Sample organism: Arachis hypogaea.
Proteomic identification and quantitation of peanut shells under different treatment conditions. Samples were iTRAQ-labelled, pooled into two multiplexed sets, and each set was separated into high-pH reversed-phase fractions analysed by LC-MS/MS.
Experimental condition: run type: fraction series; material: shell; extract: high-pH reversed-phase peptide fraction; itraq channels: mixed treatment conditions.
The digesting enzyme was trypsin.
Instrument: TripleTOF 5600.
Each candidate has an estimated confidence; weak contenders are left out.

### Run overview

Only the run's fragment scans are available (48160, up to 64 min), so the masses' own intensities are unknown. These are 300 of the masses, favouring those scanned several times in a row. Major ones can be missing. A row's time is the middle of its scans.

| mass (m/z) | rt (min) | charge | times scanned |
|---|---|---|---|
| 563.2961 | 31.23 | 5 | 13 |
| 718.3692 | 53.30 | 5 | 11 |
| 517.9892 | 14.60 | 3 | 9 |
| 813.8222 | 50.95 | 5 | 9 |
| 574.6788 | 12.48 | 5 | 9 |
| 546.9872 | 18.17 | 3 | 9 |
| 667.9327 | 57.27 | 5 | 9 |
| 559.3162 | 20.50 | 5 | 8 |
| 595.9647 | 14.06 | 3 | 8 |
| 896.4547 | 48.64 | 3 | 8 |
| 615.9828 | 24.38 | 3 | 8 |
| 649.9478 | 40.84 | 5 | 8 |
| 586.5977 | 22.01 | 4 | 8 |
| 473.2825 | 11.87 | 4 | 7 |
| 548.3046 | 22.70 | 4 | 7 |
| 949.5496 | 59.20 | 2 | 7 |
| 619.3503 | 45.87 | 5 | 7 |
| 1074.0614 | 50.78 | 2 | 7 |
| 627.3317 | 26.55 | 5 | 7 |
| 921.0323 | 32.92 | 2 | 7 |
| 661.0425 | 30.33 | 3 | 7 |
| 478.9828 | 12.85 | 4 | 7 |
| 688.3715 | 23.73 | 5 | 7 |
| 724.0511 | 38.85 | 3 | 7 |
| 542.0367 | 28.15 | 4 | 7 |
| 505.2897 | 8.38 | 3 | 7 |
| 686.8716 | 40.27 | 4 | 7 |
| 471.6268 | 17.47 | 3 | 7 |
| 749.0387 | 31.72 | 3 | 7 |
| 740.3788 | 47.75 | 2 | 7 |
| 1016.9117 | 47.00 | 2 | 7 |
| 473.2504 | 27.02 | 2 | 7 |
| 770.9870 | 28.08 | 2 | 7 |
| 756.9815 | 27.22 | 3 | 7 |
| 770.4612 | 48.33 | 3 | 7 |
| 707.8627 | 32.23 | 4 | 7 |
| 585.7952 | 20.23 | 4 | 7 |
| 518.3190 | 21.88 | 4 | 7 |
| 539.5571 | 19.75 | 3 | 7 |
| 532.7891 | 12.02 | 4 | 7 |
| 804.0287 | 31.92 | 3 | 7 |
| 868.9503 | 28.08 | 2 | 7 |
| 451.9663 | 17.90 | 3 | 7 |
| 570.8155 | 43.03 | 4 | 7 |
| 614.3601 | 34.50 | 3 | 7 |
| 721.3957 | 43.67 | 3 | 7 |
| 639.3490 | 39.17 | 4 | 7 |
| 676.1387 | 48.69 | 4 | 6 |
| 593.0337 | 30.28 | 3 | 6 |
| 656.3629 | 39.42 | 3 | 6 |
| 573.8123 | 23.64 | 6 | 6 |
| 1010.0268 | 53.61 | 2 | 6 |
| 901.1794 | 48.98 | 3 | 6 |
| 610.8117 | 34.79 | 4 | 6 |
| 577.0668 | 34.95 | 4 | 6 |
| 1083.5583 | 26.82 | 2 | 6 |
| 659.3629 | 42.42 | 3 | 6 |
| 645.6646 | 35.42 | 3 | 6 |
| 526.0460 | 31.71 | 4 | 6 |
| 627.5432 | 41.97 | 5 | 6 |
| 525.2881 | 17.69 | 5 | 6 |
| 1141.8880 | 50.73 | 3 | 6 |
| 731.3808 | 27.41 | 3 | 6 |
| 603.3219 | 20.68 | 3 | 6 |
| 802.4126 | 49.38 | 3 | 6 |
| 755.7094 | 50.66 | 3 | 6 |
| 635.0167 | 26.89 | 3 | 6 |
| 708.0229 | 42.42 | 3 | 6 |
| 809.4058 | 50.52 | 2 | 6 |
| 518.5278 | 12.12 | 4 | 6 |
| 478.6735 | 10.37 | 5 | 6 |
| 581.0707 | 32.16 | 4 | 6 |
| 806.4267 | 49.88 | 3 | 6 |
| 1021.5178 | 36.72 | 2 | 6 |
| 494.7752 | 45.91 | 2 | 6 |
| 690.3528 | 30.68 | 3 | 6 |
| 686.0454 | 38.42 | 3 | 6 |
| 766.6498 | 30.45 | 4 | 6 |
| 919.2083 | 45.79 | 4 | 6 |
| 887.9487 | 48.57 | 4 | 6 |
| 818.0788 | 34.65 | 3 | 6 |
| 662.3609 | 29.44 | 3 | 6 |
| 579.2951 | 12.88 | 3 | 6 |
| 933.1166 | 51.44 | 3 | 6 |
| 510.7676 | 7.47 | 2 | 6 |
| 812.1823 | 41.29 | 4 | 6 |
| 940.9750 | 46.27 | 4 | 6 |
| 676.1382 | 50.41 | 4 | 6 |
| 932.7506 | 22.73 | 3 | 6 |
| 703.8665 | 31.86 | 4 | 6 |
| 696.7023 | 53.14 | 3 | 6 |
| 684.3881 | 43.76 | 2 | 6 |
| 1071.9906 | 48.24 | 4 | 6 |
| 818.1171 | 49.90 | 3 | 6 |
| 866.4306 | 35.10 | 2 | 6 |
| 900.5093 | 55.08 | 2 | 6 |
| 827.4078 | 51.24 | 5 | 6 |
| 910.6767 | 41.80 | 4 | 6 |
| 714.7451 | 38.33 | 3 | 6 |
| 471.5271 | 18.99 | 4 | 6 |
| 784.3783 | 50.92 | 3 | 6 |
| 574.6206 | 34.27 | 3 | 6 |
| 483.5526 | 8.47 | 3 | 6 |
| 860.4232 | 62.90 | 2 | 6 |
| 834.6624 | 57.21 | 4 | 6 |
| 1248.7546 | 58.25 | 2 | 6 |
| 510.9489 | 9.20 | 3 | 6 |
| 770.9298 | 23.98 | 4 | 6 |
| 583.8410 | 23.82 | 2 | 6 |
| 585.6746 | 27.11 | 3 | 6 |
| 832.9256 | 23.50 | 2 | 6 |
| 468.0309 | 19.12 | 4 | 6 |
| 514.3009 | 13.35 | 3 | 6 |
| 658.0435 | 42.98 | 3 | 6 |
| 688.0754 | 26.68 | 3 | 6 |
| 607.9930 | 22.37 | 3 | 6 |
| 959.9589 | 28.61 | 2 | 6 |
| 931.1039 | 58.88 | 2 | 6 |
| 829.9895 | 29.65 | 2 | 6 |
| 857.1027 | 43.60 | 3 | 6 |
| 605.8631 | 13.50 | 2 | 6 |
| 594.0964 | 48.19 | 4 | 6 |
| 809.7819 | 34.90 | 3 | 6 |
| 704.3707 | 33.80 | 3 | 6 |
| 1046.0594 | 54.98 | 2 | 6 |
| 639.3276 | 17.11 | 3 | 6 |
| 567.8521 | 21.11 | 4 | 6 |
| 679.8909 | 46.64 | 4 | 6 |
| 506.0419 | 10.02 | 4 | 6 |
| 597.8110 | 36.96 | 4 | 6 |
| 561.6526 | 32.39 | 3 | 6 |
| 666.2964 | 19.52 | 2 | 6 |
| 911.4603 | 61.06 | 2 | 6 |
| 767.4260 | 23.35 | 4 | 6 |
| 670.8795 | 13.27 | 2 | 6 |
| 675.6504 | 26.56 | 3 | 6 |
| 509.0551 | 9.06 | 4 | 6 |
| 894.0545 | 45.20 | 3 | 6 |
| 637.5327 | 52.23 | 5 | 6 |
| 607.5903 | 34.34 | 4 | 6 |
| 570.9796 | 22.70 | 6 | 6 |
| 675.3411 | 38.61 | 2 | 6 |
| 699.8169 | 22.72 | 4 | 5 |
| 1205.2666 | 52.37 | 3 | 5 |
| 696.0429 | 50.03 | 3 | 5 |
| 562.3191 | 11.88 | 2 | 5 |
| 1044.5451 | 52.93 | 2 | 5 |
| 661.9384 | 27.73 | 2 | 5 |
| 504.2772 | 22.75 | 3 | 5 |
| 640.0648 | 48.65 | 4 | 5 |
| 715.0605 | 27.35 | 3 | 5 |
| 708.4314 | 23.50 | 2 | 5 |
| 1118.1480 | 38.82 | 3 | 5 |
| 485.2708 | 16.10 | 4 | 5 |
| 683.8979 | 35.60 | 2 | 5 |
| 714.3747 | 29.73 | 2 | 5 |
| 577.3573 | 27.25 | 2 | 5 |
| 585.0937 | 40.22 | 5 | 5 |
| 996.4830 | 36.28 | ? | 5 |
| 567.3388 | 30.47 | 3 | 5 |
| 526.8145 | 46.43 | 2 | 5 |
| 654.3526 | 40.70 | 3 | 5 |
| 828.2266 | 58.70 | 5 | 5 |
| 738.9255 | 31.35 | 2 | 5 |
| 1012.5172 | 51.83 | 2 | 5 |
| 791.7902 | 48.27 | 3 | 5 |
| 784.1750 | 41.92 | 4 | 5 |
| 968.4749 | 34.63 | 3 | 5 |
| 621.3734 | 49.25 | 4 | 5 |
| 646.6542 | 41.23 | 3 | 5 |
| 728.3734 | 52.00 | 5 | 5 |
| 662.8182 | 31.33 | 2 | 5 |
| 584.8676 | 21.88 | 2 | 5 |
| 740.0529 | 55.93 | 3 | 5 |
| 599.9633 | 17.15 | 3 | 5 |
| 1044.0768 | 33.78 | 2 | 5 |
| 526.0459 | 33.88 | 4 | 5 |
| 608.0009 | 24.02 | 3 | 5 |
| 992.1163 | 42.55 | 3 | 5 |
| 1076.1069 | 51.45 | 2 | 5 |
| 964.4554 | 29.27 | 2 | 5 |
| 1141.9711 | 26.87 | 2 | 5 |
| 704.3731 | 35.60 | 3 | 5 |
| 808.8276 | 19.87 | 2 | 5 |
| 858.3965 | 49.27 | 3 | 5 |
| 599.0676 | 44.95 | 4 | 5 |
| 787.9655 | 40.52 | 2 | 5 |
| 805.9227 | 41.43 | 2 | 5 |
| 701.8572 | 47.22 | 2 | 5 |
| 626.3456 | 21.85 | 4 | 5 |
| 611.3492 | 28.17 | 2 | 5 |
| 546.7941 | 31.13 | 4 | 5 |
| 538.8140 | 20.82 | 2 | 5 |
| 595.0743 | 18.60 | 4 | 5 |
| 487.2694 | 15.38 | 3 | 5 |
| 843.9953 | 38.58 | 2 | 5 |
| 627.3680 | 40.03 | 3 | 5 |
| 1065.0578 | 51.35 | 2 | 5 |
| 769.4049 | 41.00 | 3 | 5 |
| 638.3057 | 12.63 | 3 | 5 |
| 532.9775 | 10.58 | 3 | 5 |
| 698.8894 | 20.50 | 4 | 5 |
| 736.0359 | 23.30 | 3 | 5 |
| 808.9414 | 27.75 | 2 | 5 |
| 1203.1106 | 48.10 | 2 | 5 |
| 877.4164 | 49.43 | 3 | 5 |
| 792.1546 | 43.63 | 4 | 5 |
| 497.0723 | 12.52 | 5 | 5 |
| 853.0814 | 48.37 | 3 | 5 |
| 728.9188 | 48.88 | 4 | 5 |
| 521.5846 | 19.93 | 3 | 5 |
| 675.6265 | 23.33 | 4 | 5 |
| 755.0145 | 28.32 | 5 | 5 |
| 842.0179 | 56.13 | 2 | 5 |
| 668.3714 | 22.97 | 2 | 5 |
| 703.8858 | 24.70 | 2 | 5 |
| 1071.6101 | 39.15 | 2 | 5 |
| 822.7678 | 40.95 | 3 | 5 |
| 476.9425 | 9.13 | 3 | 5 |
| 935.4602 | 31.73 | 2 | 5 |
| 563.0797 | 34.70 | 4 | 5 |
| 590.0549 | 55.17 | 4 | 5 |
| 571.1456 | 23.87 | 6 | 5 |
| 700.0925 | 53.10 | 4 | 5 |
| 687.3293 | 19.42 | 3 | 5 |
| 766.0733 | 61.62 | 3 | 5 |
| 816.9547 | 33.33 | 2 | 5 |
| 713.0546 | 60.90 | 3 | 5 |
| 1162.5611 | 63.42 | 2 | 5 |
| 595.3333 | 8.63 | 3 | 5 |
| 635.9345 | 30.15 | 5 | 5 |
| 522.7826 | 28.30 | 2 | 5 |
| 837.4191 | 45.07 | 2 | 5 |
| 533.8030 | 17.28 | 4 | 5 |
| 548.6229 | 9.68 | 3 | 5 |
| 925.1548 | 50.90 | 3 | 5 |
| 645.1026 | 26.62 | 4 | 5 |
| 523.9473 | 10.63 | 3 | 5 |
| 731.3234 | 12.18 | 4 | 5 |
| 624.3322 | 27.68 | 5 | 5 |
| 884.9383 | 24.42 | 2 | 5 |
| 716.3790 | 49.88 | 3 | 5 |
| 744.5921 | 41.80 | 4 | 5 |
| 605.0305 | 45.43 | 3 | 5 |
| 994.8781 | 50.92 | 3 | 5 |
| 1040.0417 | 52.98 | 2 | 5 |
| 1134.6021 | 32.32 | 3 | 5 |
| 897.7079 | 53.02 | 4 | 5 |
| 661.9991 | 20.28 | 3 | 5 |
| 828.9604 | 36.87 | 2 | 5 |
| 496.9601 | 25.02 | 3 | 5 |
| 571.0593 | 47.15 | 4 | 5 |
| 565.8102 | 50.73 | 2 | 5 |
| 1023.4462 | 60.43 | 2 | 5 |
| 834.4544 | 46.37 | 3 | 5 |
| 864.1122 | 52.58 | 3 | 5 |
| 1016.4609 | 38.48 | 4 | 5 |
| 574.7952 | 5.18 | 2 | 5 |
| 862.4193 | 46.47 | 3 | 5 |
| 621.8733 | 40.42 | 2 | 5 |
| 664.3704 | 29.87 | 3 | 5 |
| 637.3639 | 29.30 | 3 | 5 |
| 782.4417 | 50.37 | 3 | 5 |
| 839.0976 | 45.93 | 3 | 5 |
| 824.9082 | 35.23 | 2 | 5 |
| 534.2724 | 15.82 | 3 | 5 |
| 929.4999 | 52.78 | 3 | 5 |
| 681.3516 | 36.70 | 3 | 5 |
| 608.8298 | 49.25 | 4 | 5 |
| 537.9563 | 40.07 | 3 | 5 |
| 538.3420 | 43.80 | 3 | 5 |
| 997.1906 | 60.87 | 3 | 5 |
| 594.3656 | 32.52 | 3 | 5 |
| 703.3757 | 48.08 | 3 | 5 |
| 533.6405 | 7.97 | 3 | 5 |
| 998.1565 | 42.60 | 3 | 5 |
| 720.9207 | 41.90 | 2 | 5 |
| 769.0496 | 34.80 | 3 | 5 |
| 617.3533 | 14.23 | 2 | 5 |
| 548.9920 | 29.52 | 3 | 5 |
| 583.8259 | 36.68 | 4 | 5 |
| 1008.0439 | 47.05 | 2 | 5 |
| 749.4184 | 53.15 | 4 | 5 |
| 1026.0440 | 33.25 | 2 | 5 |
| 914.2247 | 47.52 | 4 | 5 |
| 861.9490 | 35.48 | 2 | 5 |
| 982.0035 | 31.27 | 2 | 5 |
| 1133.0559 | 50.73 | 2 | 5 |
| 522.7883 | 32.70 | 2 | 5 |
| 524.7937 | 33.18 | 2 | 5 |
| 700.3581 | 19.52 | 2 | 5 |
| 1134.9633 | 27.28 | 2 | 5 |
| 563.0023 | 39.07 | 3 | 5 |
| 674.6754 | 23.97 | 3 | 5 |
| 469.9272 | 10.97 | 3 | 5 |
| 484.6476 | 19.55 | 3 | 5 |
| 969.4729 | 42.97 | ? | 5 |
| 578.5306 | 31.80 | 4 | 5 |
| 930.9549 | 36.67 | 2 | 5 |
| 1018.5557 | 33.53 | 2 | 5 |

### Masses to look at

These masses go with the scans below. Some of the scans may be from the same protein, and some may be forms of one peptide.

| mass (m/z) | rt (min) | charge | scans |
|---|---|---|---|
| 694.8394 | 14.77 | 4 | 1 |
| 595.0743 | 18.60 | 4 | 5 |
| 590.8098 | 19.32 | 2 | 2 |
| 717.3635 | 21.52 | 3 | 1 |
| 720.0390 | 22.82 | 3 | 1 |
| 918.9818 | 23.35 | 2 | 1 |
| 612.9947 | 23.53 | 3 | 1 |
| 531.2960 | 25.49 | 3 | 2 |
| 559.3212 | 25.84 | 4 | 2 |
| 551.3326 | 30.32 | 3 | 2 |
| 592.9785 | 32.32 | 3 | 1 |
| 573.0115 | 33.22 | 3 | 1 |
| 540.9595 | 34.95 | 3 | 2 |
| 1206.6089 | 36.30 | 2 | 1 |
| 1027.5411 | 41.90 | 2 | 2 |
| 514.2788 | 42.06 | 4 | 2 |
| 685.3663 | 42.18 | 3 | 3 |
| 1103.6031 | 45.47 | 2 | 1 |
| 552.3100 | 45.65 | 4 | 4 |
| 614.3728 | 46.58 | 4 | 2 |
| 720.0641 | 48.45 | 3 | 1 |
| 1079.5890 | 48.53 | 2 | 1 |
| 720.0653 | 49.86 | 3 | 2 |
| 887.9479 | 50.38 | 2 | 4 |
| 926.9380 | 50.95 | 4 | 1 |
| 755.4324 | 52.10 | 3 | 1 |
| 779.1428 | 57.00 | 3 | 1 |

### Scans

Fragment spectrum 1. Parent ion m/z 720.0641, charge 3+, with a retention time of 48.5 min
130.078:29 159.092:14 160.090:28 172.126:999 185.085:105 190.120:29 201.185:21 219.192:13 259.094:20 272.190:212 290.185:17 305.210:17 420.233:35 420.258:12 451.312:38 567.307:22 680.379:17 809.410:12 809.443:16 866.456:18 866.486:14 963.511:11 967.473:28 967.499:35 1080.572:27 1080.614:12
Annotation: {"W immonium": 159.092, "intact tag": 305.210, "b1": 420.233, "y1": 451.312, "b2": 567.307, "b3": 680.379, "b4": 809.410, "y4": 809.443, "y5": 866.456, "b6": 967.499, "b7": 1080.572}
Proposed sequence: (+304.21)-N(+0.98)FLETGLIVGGWDK(+304.21) 90%
From: Proteasome subunit beta (Ahy_A10g048019, A0A445B427)

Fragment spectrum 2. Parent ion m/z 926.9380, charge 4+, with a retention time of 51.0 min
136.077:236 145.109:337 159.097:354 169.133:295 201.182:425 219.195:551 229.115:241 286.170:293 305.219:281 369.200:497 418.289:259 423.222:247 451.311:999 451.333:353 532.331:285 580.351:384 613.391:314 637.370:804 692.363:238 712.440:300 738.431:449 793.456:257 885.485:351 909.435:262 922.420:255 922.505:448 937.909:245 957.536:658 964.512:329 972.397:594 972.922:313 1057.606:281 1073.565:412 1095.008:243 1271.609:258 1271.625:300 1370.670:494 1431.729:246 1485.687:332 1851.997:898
Annotation: {"b1": 418.289, "y1": 451.311, "y2": 580.351, "y3": 637.370, "b3": 712.440, "y4": 738.431, "y5": 885.485, "precursor-H2O(4+)": 922.420, "b13(2+)": 937.909, "b5": 964.512, "b14-H2O(2+)": 972.397, "b14-NH3(2+)": 972.922, "y7": 1073.565, "b7": 1271.625, "b8": 1370.670, "b9": 1485.687}
Proposed sequence: (+304.21)-LFFHDC(+57.02)FVN(+0.98)GC(+57.02)DGSILLDDTSTFTGEK(+304.21) 85%
From: Peroxidase (Ahy_A08g039956, A0A445BYE3)

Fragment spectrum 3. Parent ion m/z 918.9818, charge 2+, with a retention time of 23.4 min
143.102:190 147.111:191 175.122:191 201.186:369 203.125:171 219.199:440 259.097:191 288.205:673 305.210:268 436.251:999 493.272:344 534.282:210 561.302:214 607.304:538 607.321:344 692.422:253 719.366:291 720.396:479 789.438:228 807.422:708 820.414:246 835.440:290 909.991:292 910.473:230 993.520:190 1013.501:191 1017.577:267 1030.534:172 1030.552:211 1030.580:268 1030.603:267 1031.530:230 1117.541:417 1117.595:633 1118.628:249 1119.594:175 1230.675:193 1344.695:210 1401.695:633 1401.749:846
Annotation: {"y2": 288.205, "b1": 436.251, "b2": 493.272, "y5": 561.302, "b3": 607.321, "y7": 719.366, "b4": 720.396, "b5-H2O": 789.438, "b5": 807.422, "y8": 820.414, "precursor-H2O(2+)": 909.991, "precursor-NH3(2+)": 910.473, "b7": 1017.577, "y10": 1030.552, "y11": 1117.595, "b8": 1118.628, "y12": 1230.675, "y13": 1344.695, "y14": 1401.749}
Proposed sequence: (+304.21)-MGNISPLTGTSGEIR 99%
From: Peroxidase (Ahy_A08g039956, A0A445BYE3)

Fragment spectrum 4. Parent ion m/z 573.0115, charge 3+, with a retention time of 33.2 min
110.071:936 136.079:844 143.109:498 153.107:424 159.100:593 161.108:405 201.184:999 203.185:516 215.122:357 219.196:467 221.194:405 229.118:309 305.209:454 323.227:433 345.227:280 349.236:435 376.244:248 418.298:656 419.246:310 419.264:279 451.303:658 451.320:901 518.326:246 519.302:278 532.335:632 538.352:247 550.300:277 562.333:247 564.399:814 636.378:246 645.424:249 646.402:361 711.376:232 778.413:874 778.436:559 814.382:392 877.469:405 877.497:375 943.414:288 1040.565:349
Annotation: {"Y immonium": 136.079, "b1": 376.244, "y1": 451.320, "y2": 564.399, "b5": 778.436, "b6": 877.497, "b7": 1040.565}
Proposed sequence: (+304.21)-ASSLDVYLLK(+304.21) 99%
From: Cyclin delta-3 (Ahy_Scaffold1g106933, A0A444WTE4)

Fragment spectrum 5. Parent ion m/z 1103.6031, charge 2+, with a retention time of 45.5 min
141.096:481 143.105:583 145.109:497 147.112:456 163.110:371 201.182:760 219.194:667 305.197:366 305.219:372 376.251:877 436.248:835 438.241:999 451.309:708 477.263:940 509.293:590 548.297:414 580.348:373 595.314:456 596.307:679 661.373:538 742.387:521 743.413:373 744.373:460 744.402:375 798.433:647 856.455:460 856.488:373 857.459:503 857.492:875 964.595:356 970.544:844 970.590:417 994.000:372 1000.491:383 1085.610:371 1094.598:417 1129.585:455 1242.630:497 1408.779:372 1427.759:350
Annotation: {"y1": 451.309, "b2": 477.263, "b3": 548.297, "y2": 580.348, "b4": 661.373, "b5": 798.433, "y13-H2O(2+)": 856.488, "y6": 964.595, "b7": 1000.491, "precursor-H2O(2+)": 1094.598, "b9": 1242.630, "y10": 1408.779}
Proposed sequence: (+304.21)-GDALHAMELALSLEK(+304.21) 90%
From: Ferritin (Ahy_B07g088053, A0A444YDN1)

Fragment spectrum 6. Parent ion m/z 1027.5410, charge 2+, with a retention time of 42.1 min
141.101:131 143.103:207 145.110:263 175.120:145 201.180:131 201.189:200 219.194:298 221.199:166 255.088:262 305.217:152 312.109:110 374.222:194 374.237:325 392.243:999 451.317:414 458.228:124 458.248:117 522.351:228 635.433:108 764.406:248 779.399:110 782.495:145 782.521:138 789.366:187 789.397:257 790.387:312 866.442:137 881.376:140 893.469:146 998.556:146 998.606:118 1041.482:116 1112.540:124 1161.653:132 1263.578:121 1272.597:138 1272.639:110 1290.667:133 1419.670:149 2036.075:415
Annotation: {"b1": 392.243, "y1": 451.317, "y2": 522.351, "y3": 635.433, "y4": 782.495, "b5": 893.469, "y7": 1161.653, "b8": 1272.597, "y8": 1290.667, "b9": 1419.670}
Proposed sequence: (+304.21)-SPFQEYTDFLAK(+304.21) 99%
From: Small ribosomal subunit protein uS5 (Ahy_A02g005645, A0A445E7V8)

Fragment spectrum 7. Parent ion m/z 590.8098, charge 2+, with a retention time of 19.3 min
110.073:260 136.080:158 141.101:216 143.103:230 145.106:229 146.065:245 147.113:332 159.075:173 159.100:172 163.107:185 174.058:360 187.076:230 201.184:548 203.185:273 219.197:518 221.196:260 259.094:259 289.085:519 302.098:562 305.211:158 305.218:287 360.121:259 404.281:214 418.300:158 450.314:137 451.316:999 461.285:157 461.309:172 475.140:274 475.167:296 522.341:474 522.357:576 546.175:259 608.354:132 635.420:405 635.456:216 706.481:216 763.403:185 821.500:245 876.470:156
Annotation: {"a1": 146.065, "b1": 174.058, "b2": 289.085, "int. DAD": 302.098, "intact tag": 305.211, "b3": 360.121, "y1": 451.316, "b4": 475.140, "y2": 522.357, "y4": 706.481, "y5": 821.500}
Proposed sequence: (+42.01)-MDADALAK(+304.21) 99%
From: NTF2 domain-containing protein (Ahy_A04g021122, A0A445DJE8)

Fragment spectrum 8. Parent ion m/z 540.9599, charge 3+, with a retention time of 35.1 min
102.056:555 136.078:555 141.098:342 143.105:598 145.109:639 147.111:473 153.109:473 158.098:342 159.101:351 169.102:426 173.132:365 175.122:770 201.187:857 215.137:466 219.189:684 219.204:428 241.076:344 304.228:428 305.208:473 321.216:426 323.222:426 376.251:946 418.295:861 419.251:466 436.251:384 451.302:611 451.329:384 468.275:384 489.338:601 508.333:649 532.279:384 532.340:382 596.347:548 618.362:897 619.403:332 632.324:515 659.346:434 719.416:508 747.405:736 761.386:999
Annotation: {"E immonium": 102.056, "y1": 175.122, "b1": 418.295, "b2": 489.338, "y5": 632.324, "b4": 747.405, "y6": 761.386}
Proposed sequence: (+304.21)-LAEEIEENTLR 98%
From: XS domain-containing protein (Ahy_A03g011363, A0A445DQL1)

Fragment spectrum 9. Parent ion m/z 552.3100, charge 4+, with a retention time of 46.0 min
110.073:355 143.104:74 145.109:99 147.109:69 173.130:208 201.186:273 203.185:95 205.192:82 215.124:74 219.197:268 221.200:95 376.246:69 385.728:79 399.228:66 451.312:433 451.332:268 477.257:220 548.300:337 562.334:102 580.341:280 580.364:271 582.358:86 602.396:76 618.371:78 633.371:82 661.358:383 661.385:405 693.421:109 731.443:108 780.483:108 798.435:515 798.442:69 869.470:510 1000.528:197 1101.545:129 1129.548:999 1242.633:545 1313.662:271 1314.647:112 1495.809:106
The same neutral mass as scan 5, in a different charge state. Shared peaks include that scan's b2, b3, b4, b5, b9 and y1.
Annotation: {"H immonium": 110.073, "y1": 451.312, "b2": 477.257, "b3": 548.300, "y2": 580.364, "b4": 661.385, "y4": 780.483, "b5": 798.442, "b6": 869.470, "b7": 1000.528, "b8": 1129.548, "b9": 1242.633, "b10": 1313.662, "b12-H2O": 1495.809}
Proposed sequence: (+304.21)-GDALHAMELALSLEK(+304.21) 99%
From: Ferritin (Ahy_B07g088053, A0A444YDN1)

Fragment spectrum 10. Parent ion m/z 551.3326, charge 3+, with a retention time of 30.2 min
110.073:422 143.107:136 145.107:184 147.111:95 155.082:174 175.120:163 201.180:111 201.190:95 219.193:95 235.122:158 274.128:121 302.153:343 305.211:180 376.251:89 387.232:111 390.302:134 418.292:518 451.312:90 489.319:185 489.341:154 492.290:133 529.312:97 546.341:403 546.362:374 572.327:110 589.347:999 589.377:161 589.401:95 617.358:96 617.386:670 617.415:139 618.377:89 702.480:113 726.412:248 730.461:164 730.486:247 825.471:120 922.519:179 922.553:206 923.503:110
Annotation: {"H immonium": 110.073, "int. PG": 155.082, "y1": 175.120, "int. HP": 235.122, "int. PGF": 302.153, "intact tag": 305.211, "a1": 390.302, "b1": 418.292, "b2": 489.341, "y4": 492.290, "b3": 546.362, "y5-NH3": 572.327, "y5": 589.347, "a4": 589.401, "b4": 617.386, "a5": 702.480, "y6": 726.412, "b5": 730.486, "y7": 825.471, "y8": 922.519}
Proposed sequence: (+304.21)-LAGAIPVHPGFLR 99%
From: HSR203J protein (hsr203J, D5LG62)

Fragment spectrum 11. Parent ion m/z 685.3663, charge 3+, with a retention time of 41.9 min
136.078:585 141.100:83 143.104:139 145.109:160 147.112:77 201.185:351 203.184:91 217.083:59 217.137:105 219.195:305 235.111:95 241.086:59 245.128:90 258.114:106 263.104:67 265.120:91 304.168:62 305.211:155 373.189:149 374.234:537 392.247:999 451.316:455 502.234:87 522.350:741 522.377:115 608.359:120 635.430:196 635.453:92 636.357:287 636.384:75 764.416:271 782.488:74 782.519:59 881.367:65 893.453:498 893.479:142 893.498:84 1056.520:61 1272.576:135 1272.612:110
Same neutral mass as scan 6, in a different charge state and at about the same time. The peaks in common include that scan's b1, b5, b8, y1, y2 and y3.
Annotation: {"Y immonium": 136.078, "int. PF": 245.128, "intact tag": 305.211, "b1": 392.247, "y1": 451.316, "y2": 522.350, "a3": 608.359, "y3": 635.430, "b3": 636.357, "b4": 764.416, "y4": 782.519, "b5": 893.479, "b6": 1056.520, "b8": 1272.612}
Proposed sequence: (+304.21)-SPFQEYTDFLAK(+304.21) 99%
From: Small ribosomal subunit protein uS5 (Ahy_A02g005645, A0A445E7V8)

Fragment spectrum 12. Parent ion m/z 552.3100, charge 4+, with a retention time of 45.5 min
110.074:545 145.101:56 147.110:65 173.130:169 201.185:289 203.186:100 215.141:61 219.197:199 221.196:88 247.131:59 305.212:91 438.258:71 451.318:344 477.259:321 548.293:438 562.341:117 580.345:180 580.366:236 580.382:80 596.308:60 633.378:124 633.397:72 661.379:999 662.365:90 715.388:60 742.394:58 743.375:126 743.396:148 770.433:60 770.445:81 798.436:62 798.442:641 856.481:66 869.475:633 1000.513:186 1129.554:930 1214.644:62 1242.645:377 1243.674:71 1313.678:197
Same precursor as scan 9 and at about the same time. Recurring here: scan 9's b5, b6, b7, b8, b9, b10, y1 and y2.
Annotation: {"H immonium": 110.074, "intact tag": 305.212, "y1": 451.318, "b2": 477.259, "b3": 548.293, "y2-H2O": 562.341, "y2": 580.366, "b4": 661.379, "a5": 770.445, "b5": 798.442, "y13-H2O(2+)": 856.481, "b6": 869.475, "b7": 1000.513, "b8": 1129.554, "a9": 1214.644, "b9": 1242.645, "b10": 1313.678}
Proposed sequence: (+304.21)-GDALHAMELALSLEK(+304.21) 99%
From: Ferritin (Ahy_B07g088053, A0A444YDN1)

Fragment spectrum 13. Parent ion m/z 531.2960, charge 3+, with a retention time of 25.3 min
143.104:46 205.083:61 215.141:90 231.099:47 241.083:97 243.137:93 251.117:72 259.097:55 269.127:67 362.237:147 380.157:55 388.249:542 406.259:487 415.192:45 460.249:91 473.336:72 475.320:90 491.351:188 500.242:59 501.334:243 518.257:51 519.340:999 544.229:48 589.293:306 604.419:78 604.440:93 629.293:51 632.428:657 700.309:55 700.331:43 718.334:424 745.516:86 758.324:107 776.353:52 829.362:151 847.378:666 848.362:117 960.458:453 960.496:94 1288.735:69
Annotation: {"y2": 205.083, "b1": 406.259, "y7-H2O(2+)": 415.192, "y4": 460.249, "a2": 491.351, "int. ERVD": 500.242, "b2-H2O": 501.334, "b2": 519.340, "y5": 589.293, "a3": 604.440, "b3": 632.428, "y6-H2O": 700.331, "y6": 718.334, "b4": 745.516, "y7-H2O": 829.362, "y7": 847.378, "y8": 960.458, "b8": 1288.735}
Proposed sequence: (+304.21)-TLILEEERVDA 99%
From: Small ribosomal subunit protein uS5 (Ahy_A02g005645, A0A445E7V8)

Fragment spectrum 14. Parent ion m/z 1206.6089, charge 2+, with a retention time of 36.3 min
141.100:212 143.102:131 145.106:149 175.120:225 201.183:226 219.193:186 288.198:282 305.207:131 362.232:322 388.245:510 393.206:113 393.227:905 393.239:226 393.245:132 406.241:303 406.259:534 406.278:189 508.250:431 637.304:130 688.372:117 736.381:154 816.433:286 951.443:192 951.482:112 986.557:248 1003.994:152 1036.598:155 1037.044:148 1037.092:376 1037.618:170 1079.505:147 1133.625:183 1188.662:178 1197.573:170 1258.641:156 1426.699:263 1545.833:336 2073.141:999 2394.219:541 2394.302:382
Annotation: {"y1": 175.120, "y3": 393.227, "b1": 406.259, "y4": 508.250, "y5": 637.304, "y8": 951.443, "b7": 986.557, "y18(2+)": 1003.994, "y9": 1079.505, "b8": 1133.625, "y12": 1426.699}
Proposed sequence: (+304.21)-TPANQGIFSIQSQVEN(+0.98)AFR 99%
From: aspartate--tRNA ligase (Ahy_A06g030553, A0A445CWQ9)

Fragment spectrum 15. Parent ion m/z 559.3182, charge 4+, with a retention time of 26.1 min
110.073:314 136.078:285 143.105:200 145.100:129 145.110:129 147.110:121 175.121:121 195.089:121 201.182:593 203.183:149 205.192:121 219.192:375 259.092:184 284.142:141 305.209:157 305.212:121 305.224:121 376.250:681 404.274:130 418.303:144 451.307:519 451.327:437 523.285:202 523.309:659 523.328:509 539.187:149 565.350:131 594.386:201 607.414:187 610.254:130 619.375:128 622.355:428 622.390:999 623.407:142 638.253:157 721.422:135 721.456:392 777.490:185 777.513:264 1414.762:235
Annotation: {"H immonium": 110.073, "int. GH": 195.089, "intact tag": 305.212, "b1": 376.250, "y1": 451.327, "b2": 523.309, "a3": 594.386, "y3": 607.414, "b3": 622.390, "b4": 721.456, "y5": 777.513, "y12": 1414.762}
Proposed sequence: (+304.21)-AFVVVGDGN(+0.98)GHVGLGVK(+304.21) 80%
From: Small ribosomal subunit protein uS5 (Ahy_A02g005645, A0A445E7V8), if the peptide is right

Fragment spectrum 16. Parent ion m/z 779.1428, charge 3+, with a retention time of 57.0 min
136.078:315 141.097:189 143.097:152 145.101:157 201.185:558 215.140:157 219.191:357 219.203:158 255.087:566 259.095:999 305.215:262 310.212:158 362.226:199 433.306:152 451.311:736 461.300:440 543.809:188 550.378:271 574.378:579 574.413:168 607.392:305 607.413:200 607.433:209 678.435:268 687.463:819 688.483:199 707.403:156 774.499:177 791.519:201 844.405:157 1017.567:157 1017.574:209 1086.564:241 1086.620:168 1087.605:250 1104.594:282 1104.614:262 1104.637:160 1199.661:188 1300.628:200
Annotation: {"b1": 362.226, "a2": 433.306, "y1": 451.311, "b2": 461.300, "y2": 550.378, "b3": 574.378, "y3": 607.392, "y9-H2O(2+)": 607.413, "y4": 678.435, "b4": 687.463, "b5": 774.499, "y5": 791.519, "b7": 1017.574, "b8": 1104.614, "b9-H2O": 1199.661}
Proposed sequence: (+304.21)-GVLISNESILTLLAGVK(+304.21) 99%
From: Long-chain-fatty-acid--CoA ligase (Ahy_A05g024709, A0A445D6G5)

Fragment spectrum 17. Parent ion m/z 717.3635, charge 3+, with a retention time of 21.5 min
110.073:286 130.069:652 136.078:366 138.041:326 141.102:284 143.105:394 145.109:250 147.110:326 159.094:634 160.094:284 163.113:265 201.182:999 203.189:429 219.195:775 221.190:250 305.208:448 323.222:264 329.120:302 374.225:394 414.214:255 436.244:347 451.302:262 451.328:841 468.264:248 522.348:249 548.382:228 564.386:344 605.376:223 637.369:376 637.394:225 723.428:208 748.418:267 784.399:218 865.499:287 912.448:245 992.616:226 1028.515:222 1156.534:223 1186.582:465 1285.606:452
Annotation: none
Proposed sequence: not identified

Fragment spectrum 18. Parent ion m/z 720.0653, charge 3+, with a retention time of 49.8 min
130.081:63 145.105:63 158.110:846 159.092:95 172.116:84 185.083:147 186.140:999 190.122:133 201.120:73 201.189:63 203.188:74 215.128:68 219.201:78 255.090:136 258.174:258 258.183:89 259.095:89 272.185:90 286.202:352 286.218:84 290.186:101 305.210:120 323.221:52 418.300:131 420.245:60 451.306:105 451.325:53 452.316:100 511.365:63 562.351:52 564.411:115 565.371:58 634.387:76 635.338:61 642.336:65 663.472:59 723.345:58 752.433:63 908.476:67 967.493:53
Annotation: none
Proposed sequence: no confident match

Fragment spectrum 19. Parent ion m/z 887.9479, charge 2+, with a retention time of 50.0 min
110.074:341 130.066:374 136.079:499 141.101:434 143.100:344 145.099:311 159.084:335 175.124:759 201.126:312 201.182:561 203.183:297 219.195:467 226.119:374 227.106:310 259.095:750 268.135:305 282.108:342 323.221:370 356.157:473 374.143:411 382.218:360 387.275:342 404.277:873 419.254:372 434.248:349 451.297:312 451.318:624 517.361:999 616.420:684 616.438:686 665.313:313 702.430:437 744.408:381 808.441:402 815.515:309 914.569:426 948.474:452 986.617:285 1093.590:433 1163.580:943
Annotation: none
Proposed sequence: unknown

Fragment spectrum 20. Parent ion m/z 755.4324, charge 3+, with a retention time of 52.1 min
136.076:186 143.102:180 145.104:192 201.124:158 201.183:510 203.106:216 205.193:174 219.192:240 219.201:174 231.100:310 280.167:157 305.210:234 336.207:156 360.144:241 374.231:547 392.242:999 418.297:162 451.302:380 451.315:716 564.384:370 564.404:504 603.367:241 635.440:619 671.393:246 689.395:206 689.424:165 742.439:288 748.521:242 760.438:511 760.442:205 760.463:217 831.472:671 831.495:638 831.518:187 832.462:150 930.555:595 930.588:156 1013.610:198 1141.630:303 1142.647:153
Annotation: {"int. LS": 201.124, "intact tag": 305.210, "b1": 392.242, "y1": 451.315, "y2": 564.404, "y3": 635.440, "b4-H2O": 671.393, "b4": 689.424, "b5-H2O": 742.439, "y4": 748.521, "b5": 760.442, "b6": 831.495, "b7": 930.555, "b8-H2O": 1013.610, "b9-H2O": 1142.647}
Proposed sequence: (+304.21)-SPLSAAVTEELNLALK(+304.21) 90%
From: Glycine-rich protein (Ahy_B05g077971, A0A444Z604)

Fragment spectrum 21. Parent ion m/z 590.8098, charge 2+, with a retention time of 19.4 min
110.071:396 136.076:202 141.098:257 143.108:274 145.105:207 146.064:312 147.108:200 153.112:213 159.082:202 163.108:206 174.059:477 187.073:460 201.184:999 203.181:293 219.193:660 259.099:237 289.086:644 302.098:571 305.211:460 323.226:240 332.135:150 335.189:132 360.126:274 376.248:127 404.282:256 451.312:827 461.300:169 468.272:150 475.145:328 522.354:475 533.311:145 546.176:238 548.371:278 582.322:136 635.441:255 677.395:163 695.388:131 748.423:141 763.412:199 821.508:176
Same precursor as scan 7 and at about the same time. Shared peaks include scan 7's b1, b2, b3, b4, y1, y2 and y5.
Annotation: {"a1": 146.064, "b1": 174.059, "b2": 289.086, "int. DAD": 302.098, "intact tag": 305.211, "b3": 360.126, "y1": 451.312, "b4": 475.145, "y2": 522.354, "b5": 546.176, "y3": 635.441, "y5": 821.508}
Proposed sequence: (+42.01)-MDADALAK(+304.21) 99%
From: NTF2 domain-containing protein (Ahy_A04g021122, A0A445DJE8)

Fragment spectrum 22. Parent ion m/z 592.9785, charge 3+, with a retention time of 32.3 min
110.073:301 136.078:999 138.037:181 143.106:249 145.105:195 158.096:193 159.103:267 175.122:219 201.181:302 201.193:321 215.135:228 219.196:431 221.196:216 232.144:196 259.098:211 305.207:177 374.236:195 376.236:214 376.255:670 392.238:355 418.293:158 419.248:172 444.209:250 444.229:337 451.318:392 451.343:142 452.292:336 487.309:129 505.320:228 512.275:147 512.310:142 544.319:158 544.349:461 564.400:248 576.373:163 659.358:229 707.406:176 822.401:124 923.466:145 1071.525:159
Annotation: {"H immonium": 110.073, "Y immonium": 136.078, "y1-NH3": 158.096, "y1": 175.122, "b1": 376.255, "b3": 544.349, "y5": 659.358, "b4": 707.406, "y7": 923.466}
Proposed sequence: (+304.21)-APAYFTYFHSLR 99%
From: Histone-lysine N-methyltransferase (Ahy_A10g047058, A0A445B1D4)

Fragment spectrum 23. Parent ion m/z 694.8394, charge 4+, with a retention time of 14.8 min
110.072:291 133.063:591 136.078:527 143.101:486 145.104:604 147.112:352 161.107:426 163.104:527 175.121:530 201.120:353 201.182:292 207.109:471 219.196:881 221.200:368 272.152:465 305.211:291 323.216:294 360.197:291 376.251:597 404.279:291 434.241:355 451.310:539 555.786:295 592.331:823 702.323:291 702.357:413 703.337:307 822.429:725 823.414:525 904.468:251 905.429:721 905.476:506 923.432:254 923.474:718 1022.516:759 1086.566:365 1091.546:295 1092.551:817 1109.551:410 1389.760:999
Annotation: none
Proposed sequence: none found

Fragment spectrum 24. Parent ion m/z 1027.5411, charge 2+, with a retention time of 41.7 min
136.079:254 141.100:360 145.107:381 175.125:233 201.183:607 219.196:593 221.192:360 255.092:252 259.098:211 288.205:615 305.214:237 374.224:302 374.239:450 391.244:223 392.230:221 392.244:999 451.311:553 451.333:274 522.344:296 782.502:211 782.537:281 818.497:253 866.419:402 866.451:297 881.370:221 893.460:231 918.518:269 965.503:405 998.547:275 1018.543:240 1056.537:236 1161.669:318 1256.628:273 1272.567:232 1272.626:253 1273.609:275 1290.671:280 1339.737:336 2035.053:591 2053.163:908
Same precursor as scan 6 and at about the same time. Shared peaks include that scan's b1, b5, y1, y2, y4 and y8.
Annotation: {"Y immonium": 136.079, "b1": 392.244, "y1": 451.311, "y2": 522.344, "y4": 782.502, "b5": 893.460, "precursor-H2O(2+)": 1018.543, "b6": 1056.537, "b8": 1272.626, "y8": 1290.671}
Proposed sequence: (+304.21)-SPFQEYTDFLAK(+304.21) 99%
From: Small ribosomal subunit protein uS5 (Ahy_A02g005645, A0A445E7V8)

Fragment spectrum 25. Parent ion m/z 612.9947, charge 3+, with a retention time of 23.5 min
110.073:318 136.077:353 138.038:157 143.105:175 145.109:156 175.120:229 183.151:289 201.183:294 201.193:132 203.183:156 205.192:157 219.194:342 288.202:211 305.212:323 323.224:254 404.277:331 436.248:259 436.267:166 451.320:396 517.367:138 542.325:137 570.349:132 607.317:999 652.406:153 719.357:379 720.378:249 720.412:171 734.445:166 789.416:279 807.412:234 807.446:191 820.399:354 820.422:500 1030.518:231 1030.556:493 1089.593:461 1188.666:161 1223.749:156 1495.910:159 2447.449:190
Same neutral mass as scan 3, in a different charge state and at about the same time. Recurring here: that scan's b1, b3, b4, y2, y7, y8 and y10.
Annotation: {"y1": 175.120, "y2": 288.202, "intact tag": 305.212, "b1": 436.248, "b3": 607.317, "y7": 719.357, "b4": 720.412, "b5-H2O": 789.416, "b5": 807.446, "y8": 820.422, "y10": 1030.556}
Proposed sequence: (+304.21)-MGNISPLTGTSGEIR 99%
From: Peroxidase (Ahy_A08g039956, A0A445BYE3)

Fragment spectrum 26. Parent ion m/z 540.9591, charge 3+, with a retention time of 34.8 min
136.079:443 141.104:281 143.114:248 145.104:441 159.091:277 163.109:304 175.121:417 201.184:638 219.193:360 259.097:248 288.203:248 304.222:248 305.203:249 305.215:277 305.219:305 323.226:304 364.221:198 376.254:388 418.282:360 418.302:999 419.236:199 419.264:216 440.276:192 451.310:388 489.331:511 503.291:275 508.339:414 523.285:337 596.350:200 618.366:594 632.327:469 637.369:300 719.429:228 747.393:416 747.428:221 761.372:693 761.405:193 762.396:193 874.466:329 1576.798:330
The same precursor as scan 8 and at about the same time. Recurring here: scan 8's b1, b2, y1, y5 and y6.
Annotation: {"y1": 175.121, "y2": 288.203, "b1": 418.302, "b2": 489.331, "y4": 503.291, "b3": 618.366, "y5": 632.327, "b4": 747.428, "y6": 761.372, "y7": 874.466}
Proposed sequence: (+304.21)-LAEEIEENTLR 99%
From: XS domain-containing protein (Ahy_A03g011363, A0A445DQL1)

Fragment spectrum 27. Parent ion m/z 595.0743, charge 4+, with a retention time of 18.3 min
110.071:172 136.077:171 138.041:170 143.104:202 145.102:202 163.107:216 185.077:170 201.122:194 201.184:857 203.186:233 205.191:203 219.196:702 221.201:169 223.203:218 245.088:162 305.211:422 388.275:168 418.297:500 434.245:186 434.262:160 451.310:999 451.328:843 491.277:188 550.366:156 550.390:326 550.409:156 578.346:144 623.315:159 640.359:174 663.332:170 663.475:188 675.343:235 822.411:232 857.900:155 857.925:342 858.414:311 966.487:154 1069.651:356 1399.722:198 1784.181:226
Annotation: {"intact tag": 305.211, "b1": 434.262, "y1": 451.310, "b2": 491.277, "y2": 550.390, "b5(2+)": 578.346, "y3": 663.475, "b10(2+)": 857.925, "b7": 1399.722}
Proposed sequence: (+304.21)-EGMTK(+304.21)DEAEDLVK(+304.21) 99%
From: Proteasome subunit beta (Ahy_A10g048019, A0A445B427)

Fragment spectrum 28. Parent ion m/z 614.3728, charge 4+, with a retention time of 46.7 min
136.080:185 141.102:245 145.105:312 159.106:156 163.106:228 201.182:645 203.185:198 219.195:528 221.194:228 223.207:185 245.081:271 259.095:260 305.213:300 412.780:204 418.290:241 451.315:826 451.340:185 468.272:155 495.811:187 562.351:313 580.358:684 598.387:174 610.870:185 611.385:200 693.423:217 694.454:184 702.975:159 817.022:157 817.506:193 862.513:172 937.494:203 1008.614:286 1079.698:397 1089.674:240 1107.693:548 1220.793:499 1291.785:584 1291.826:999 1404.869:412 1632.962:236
Annotation: {"intact tag": 305.213, "b2(2+)": 412.780, "y1": 451.315, "b4-H2O(2+)": 495.811, "y2-H2O": 562.351, "y2": 580.358, "b8-NH3(2+)": 694.454, "b10(2+)": 817.022, "b4": 1008.614, "a5": 1079.698, "b5-H2O": 1089.674, "b5": 1107.693, "b6": 1220.793, "b7": 1291.826}
Proposed sequence: (+304.21)-SK(+304.21)PSVLALIDELEK(+304.21) 99%
From: Glycine-rich protein (Ahy_B05g077971, A0A444Z604)

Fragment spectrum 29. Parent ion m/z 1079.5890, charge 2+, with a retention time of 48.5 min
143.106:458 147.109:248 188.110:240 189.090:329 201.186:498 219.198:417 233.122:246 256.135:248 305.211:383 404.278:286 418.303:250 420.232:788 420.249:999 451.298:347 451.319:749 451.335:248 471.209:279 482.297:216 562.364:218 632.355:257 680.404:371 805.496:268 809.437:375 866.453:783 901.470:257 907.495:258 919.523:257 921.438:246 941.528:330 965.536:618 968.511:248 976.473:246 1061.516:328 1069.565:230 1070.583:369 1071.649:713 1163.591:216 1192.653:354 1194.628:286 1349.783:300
The same neutral mass as scan 1, in a different charge state and at about the same time. Recurring here: scan 1's b1, y1 and y5.
Annotation: {"intact tag": 305.211, "b1": 420.232, "y1": 451.319, "b3": 680.404, "b4": 809.437, "y5": 866.453, "y6": 965.536, "precursor-H2O(2+)": 1070.583, "b10": 1349.783}
Proposed sequence: (+304.21)-N(+0.98)FLETGLIVGGWDK(+304.21) 99%
From: Proteasome subunit beta (Ahy_A10g048019, A0A445B427)

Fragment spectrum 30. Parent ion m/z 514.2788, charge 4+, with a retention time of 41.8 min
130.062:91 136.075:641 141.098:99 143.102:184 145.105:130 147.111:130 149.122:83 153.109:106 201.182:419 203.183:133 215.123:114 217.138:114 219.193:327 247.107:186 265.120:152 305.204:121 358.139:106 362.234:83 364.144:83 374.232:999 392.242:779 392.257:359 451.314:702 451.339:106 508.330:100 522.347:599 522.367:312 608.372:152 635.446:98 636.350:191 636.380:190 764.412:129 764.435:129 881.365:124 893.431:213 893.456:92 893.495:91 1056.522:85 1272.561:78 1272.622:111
Same neutral mass as scan 11, in a different charge state and at about the same time. Shared peaks include that scan's b1, b3, b6, b8, y1 and y2.
Annotation: {"Y immonium": 136.075, "b1": 392.242, "y1": 451.314, "y2": 522.347, "a3": 608.372, "y3": 635.446, "b3": 636.350, "b4": 764.435, "b5": 893.456, "b6": 1056.522, "b8": 1272.622}
Proposed sequence: (+304.21)-SPFQEYTDFLAK(+304.21) 99%
From: Small ribosomal subunit protein uS5 (Ahy_A02g005645, A0A445E7V8)

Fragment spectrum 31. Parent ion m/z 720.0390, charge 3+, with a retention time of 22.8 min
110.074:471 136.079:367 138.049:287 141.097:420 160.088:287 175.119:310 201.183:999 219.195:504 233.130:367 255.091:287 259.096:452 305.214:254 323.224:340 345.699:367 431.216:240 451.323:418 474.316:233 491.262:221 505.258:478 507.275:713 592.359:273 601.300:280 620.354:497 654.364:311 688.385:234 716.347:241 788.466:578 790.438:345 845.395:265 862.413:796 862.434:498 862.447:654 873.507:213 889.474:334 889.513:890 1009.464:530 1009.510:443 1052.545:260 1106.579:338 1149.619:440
Annotation: {"y1": 175.119, "intact tag": 305.214, "b3(2+)": 345.699, "b6(2+)": 505.258, "y8": 788.466, "b5-NH3": 845.395, "b5": 862.434, "y9": 889.513, "b6": 1009.510, "y11": 1149.619}
Proposed sequence: (+304.21)-RNDGDFPYTGGSILVSR 90%
From: Histone-lysine N-methyltransferase (Ahy_A10g047058, A0A445B1D4)

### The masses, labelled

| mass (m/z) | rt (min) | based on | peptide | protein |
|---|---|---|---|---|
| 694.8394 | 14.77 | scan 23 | not assigned | - |
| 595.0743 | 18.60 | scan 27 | (+304.21)-EGMTK(+304.21)DEAEDLVK(+304.21) | Proteasome subunit beta (A0A445B427) |
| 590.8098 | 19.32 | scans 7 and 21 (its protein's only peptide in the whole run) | (+42.01)-MDADALAK(+304.21) | NTF2 domain-containing protein (A0A445DJE8) (rests on one peptide) |
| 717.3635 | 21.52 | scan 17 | not assigned | - |
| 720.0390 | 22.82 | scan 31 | (+304.21)-RNDGDFPYTGGSILVSR | Histone-lysine N-methyltransferase (A0A445B1D4) |
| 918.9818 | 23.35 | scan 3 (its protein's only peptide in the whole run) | (+304.21)-MGNISPLTGTSGEIR | Peroxidase (A0A445BYE3) (rests on one peptide) |
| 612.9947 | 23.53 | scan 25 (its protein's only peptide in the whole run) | (+304.21)-MGNISPLTGTSGEIR | Peroxidase (A0A445BYE3) (rests on one peptide) |
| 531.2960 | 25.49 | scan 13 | (+304.21)-TLILEEERVDA | Small ribosomal subunit protein uS5 (A0A445E7V8) |
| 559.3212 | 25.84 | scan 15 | (+304.21)-AFVVVGDGN(+0.98)GHVGLGVK(+304.21) (uncertain) | Small ribosomal subunit protein uS5 (A0A445E7V8), if the peptide is right |
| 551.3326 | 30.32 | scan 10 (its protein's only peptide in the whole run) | (+304.21)-LAGAIPVHPGFLR | hsr203J (rests on one peptide) |
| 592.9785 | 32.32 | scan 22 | (+304.21)-APAYFTYFHSLR | Histone-lysine N-methyltransferase (A0A445B1D4) |
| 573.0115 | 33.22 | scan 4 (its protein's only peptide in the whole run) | (+304.21)-ASSLDVYLLK(+304.21) | Cyclin delta-3 (A0A444WTE4) (rests on one peptide) |
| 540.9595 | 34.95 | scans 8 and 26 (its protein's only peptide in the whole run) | (+304.21)-LAEEIEENTLR | XS domain-containing protein (A0A445DQL1) (rests on one peptide) |
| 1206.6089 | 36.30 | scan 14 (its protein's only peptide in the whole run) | (+304.21)-TPANQGIFSIQSQVEN(+0.98)AFR | aspartate--tRNA ligase (A0A445CWQ9) (rests on one peptide) |
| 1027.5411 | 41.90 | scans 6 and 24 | (+304.21)-SPFQEYTDFLAK(+304.21) | Small ribosomal subunit protein uS5 (A0A445E7V8) |
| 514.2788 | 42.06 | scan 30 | (+304.21)-SPFQEYTDFLAK(+304.21) | Small ribosomal subunit protein uS5 (A0A445E7V8) |
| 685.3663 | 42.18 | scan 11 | (+304.21)-SPFQEYTDFLAK(+304.21) | Small ribosomal subunit protein uS5 (A0A445E7V8) |
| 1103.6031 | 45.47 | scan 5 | (+304.21)-GDALHAMELALSLEK(+304.21) | Ferritin (A0A444YDN1) |
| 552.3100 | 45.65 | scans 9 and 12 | (+304.21)-GDALHAMELALSLEK(+304.21) | Ferritin (A0A444YDN1) |
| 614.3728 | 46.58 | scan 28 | (+304.21)-SK(+304.21)PSVLALIDELEK(+304.21) | Glycine-rich protein (A0A444Z604) |
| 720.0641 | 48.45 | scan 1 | (+304.21)-N(+0.98)FLETGLIVGGWDK(+304.21) | Proteasome subunit beta (A0A445B427) |
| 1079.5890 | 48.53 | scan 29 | (+304.21)-N(+0.98)FLETGLIVGGWDK(+304.21) | Proteasome subunit beta (A0A445B427) |
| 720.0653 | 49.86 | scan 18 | not assigned | - |
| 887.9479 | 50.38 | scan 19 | not assigned | - |
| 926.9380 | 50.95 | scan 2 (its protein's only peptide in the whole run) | (+304.21)-LFFHDC(+57.02)FVN(+0.98)GC(+57.02)DGSILLDDTSTFTGEK(+304.21) | Peroxidase (A0A445BYE3) (rests on one peptide) |
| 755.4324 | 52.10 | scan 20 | (+304.21)-SPLSAAVTEELNLALK(+304.21) | Glycine-rich protein (A0A444Z604) |
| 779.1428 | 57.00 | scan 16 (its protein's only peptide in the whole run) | (+304.21)-GVLISNESILTLLAGVK(+304.21) | Long-chain-fatty-acid--CoA ligase (A0A445D6G5) (rests on one peptide) |

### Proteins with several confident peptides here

- Scans 1, 27 and 29: 2 peptides of Proteasome subunit beta (Ahy_A10g048019, A0A445B427). These scans cover residues 106-119 and 177-189 of its 251 residues.
- Scans 2, 3 and 25: 2 peptides of Peroxidase (Ahy_A08g039956, A0A445BYE3). These scans cover residues 68-94 and 302-316 of its 323 residues.
- Scans 6, 11, 13, 24 and 30: 2 peptides of Small ribosomal subunit protein uS5 (Ahy_A02g005645, A0A445E7V8). These scans cover residues 248-259 and 264-274 of its 274 residues. Scan 15 may belong here too.
- Scans 20 and 28: 2 peptides of Glycine-rich protein (Ahy_B05g077971, A0A444Z604). These scans cover residues 67-80 and 83-98 of its 464 residues.
- Scans 22 and 31: 2 peptides of Histone-lysine N-methyltransferase (Ahy_A10g047058, A0A445B1D4). These scans cover residues 395-406 and 438-454 of its 726 residues.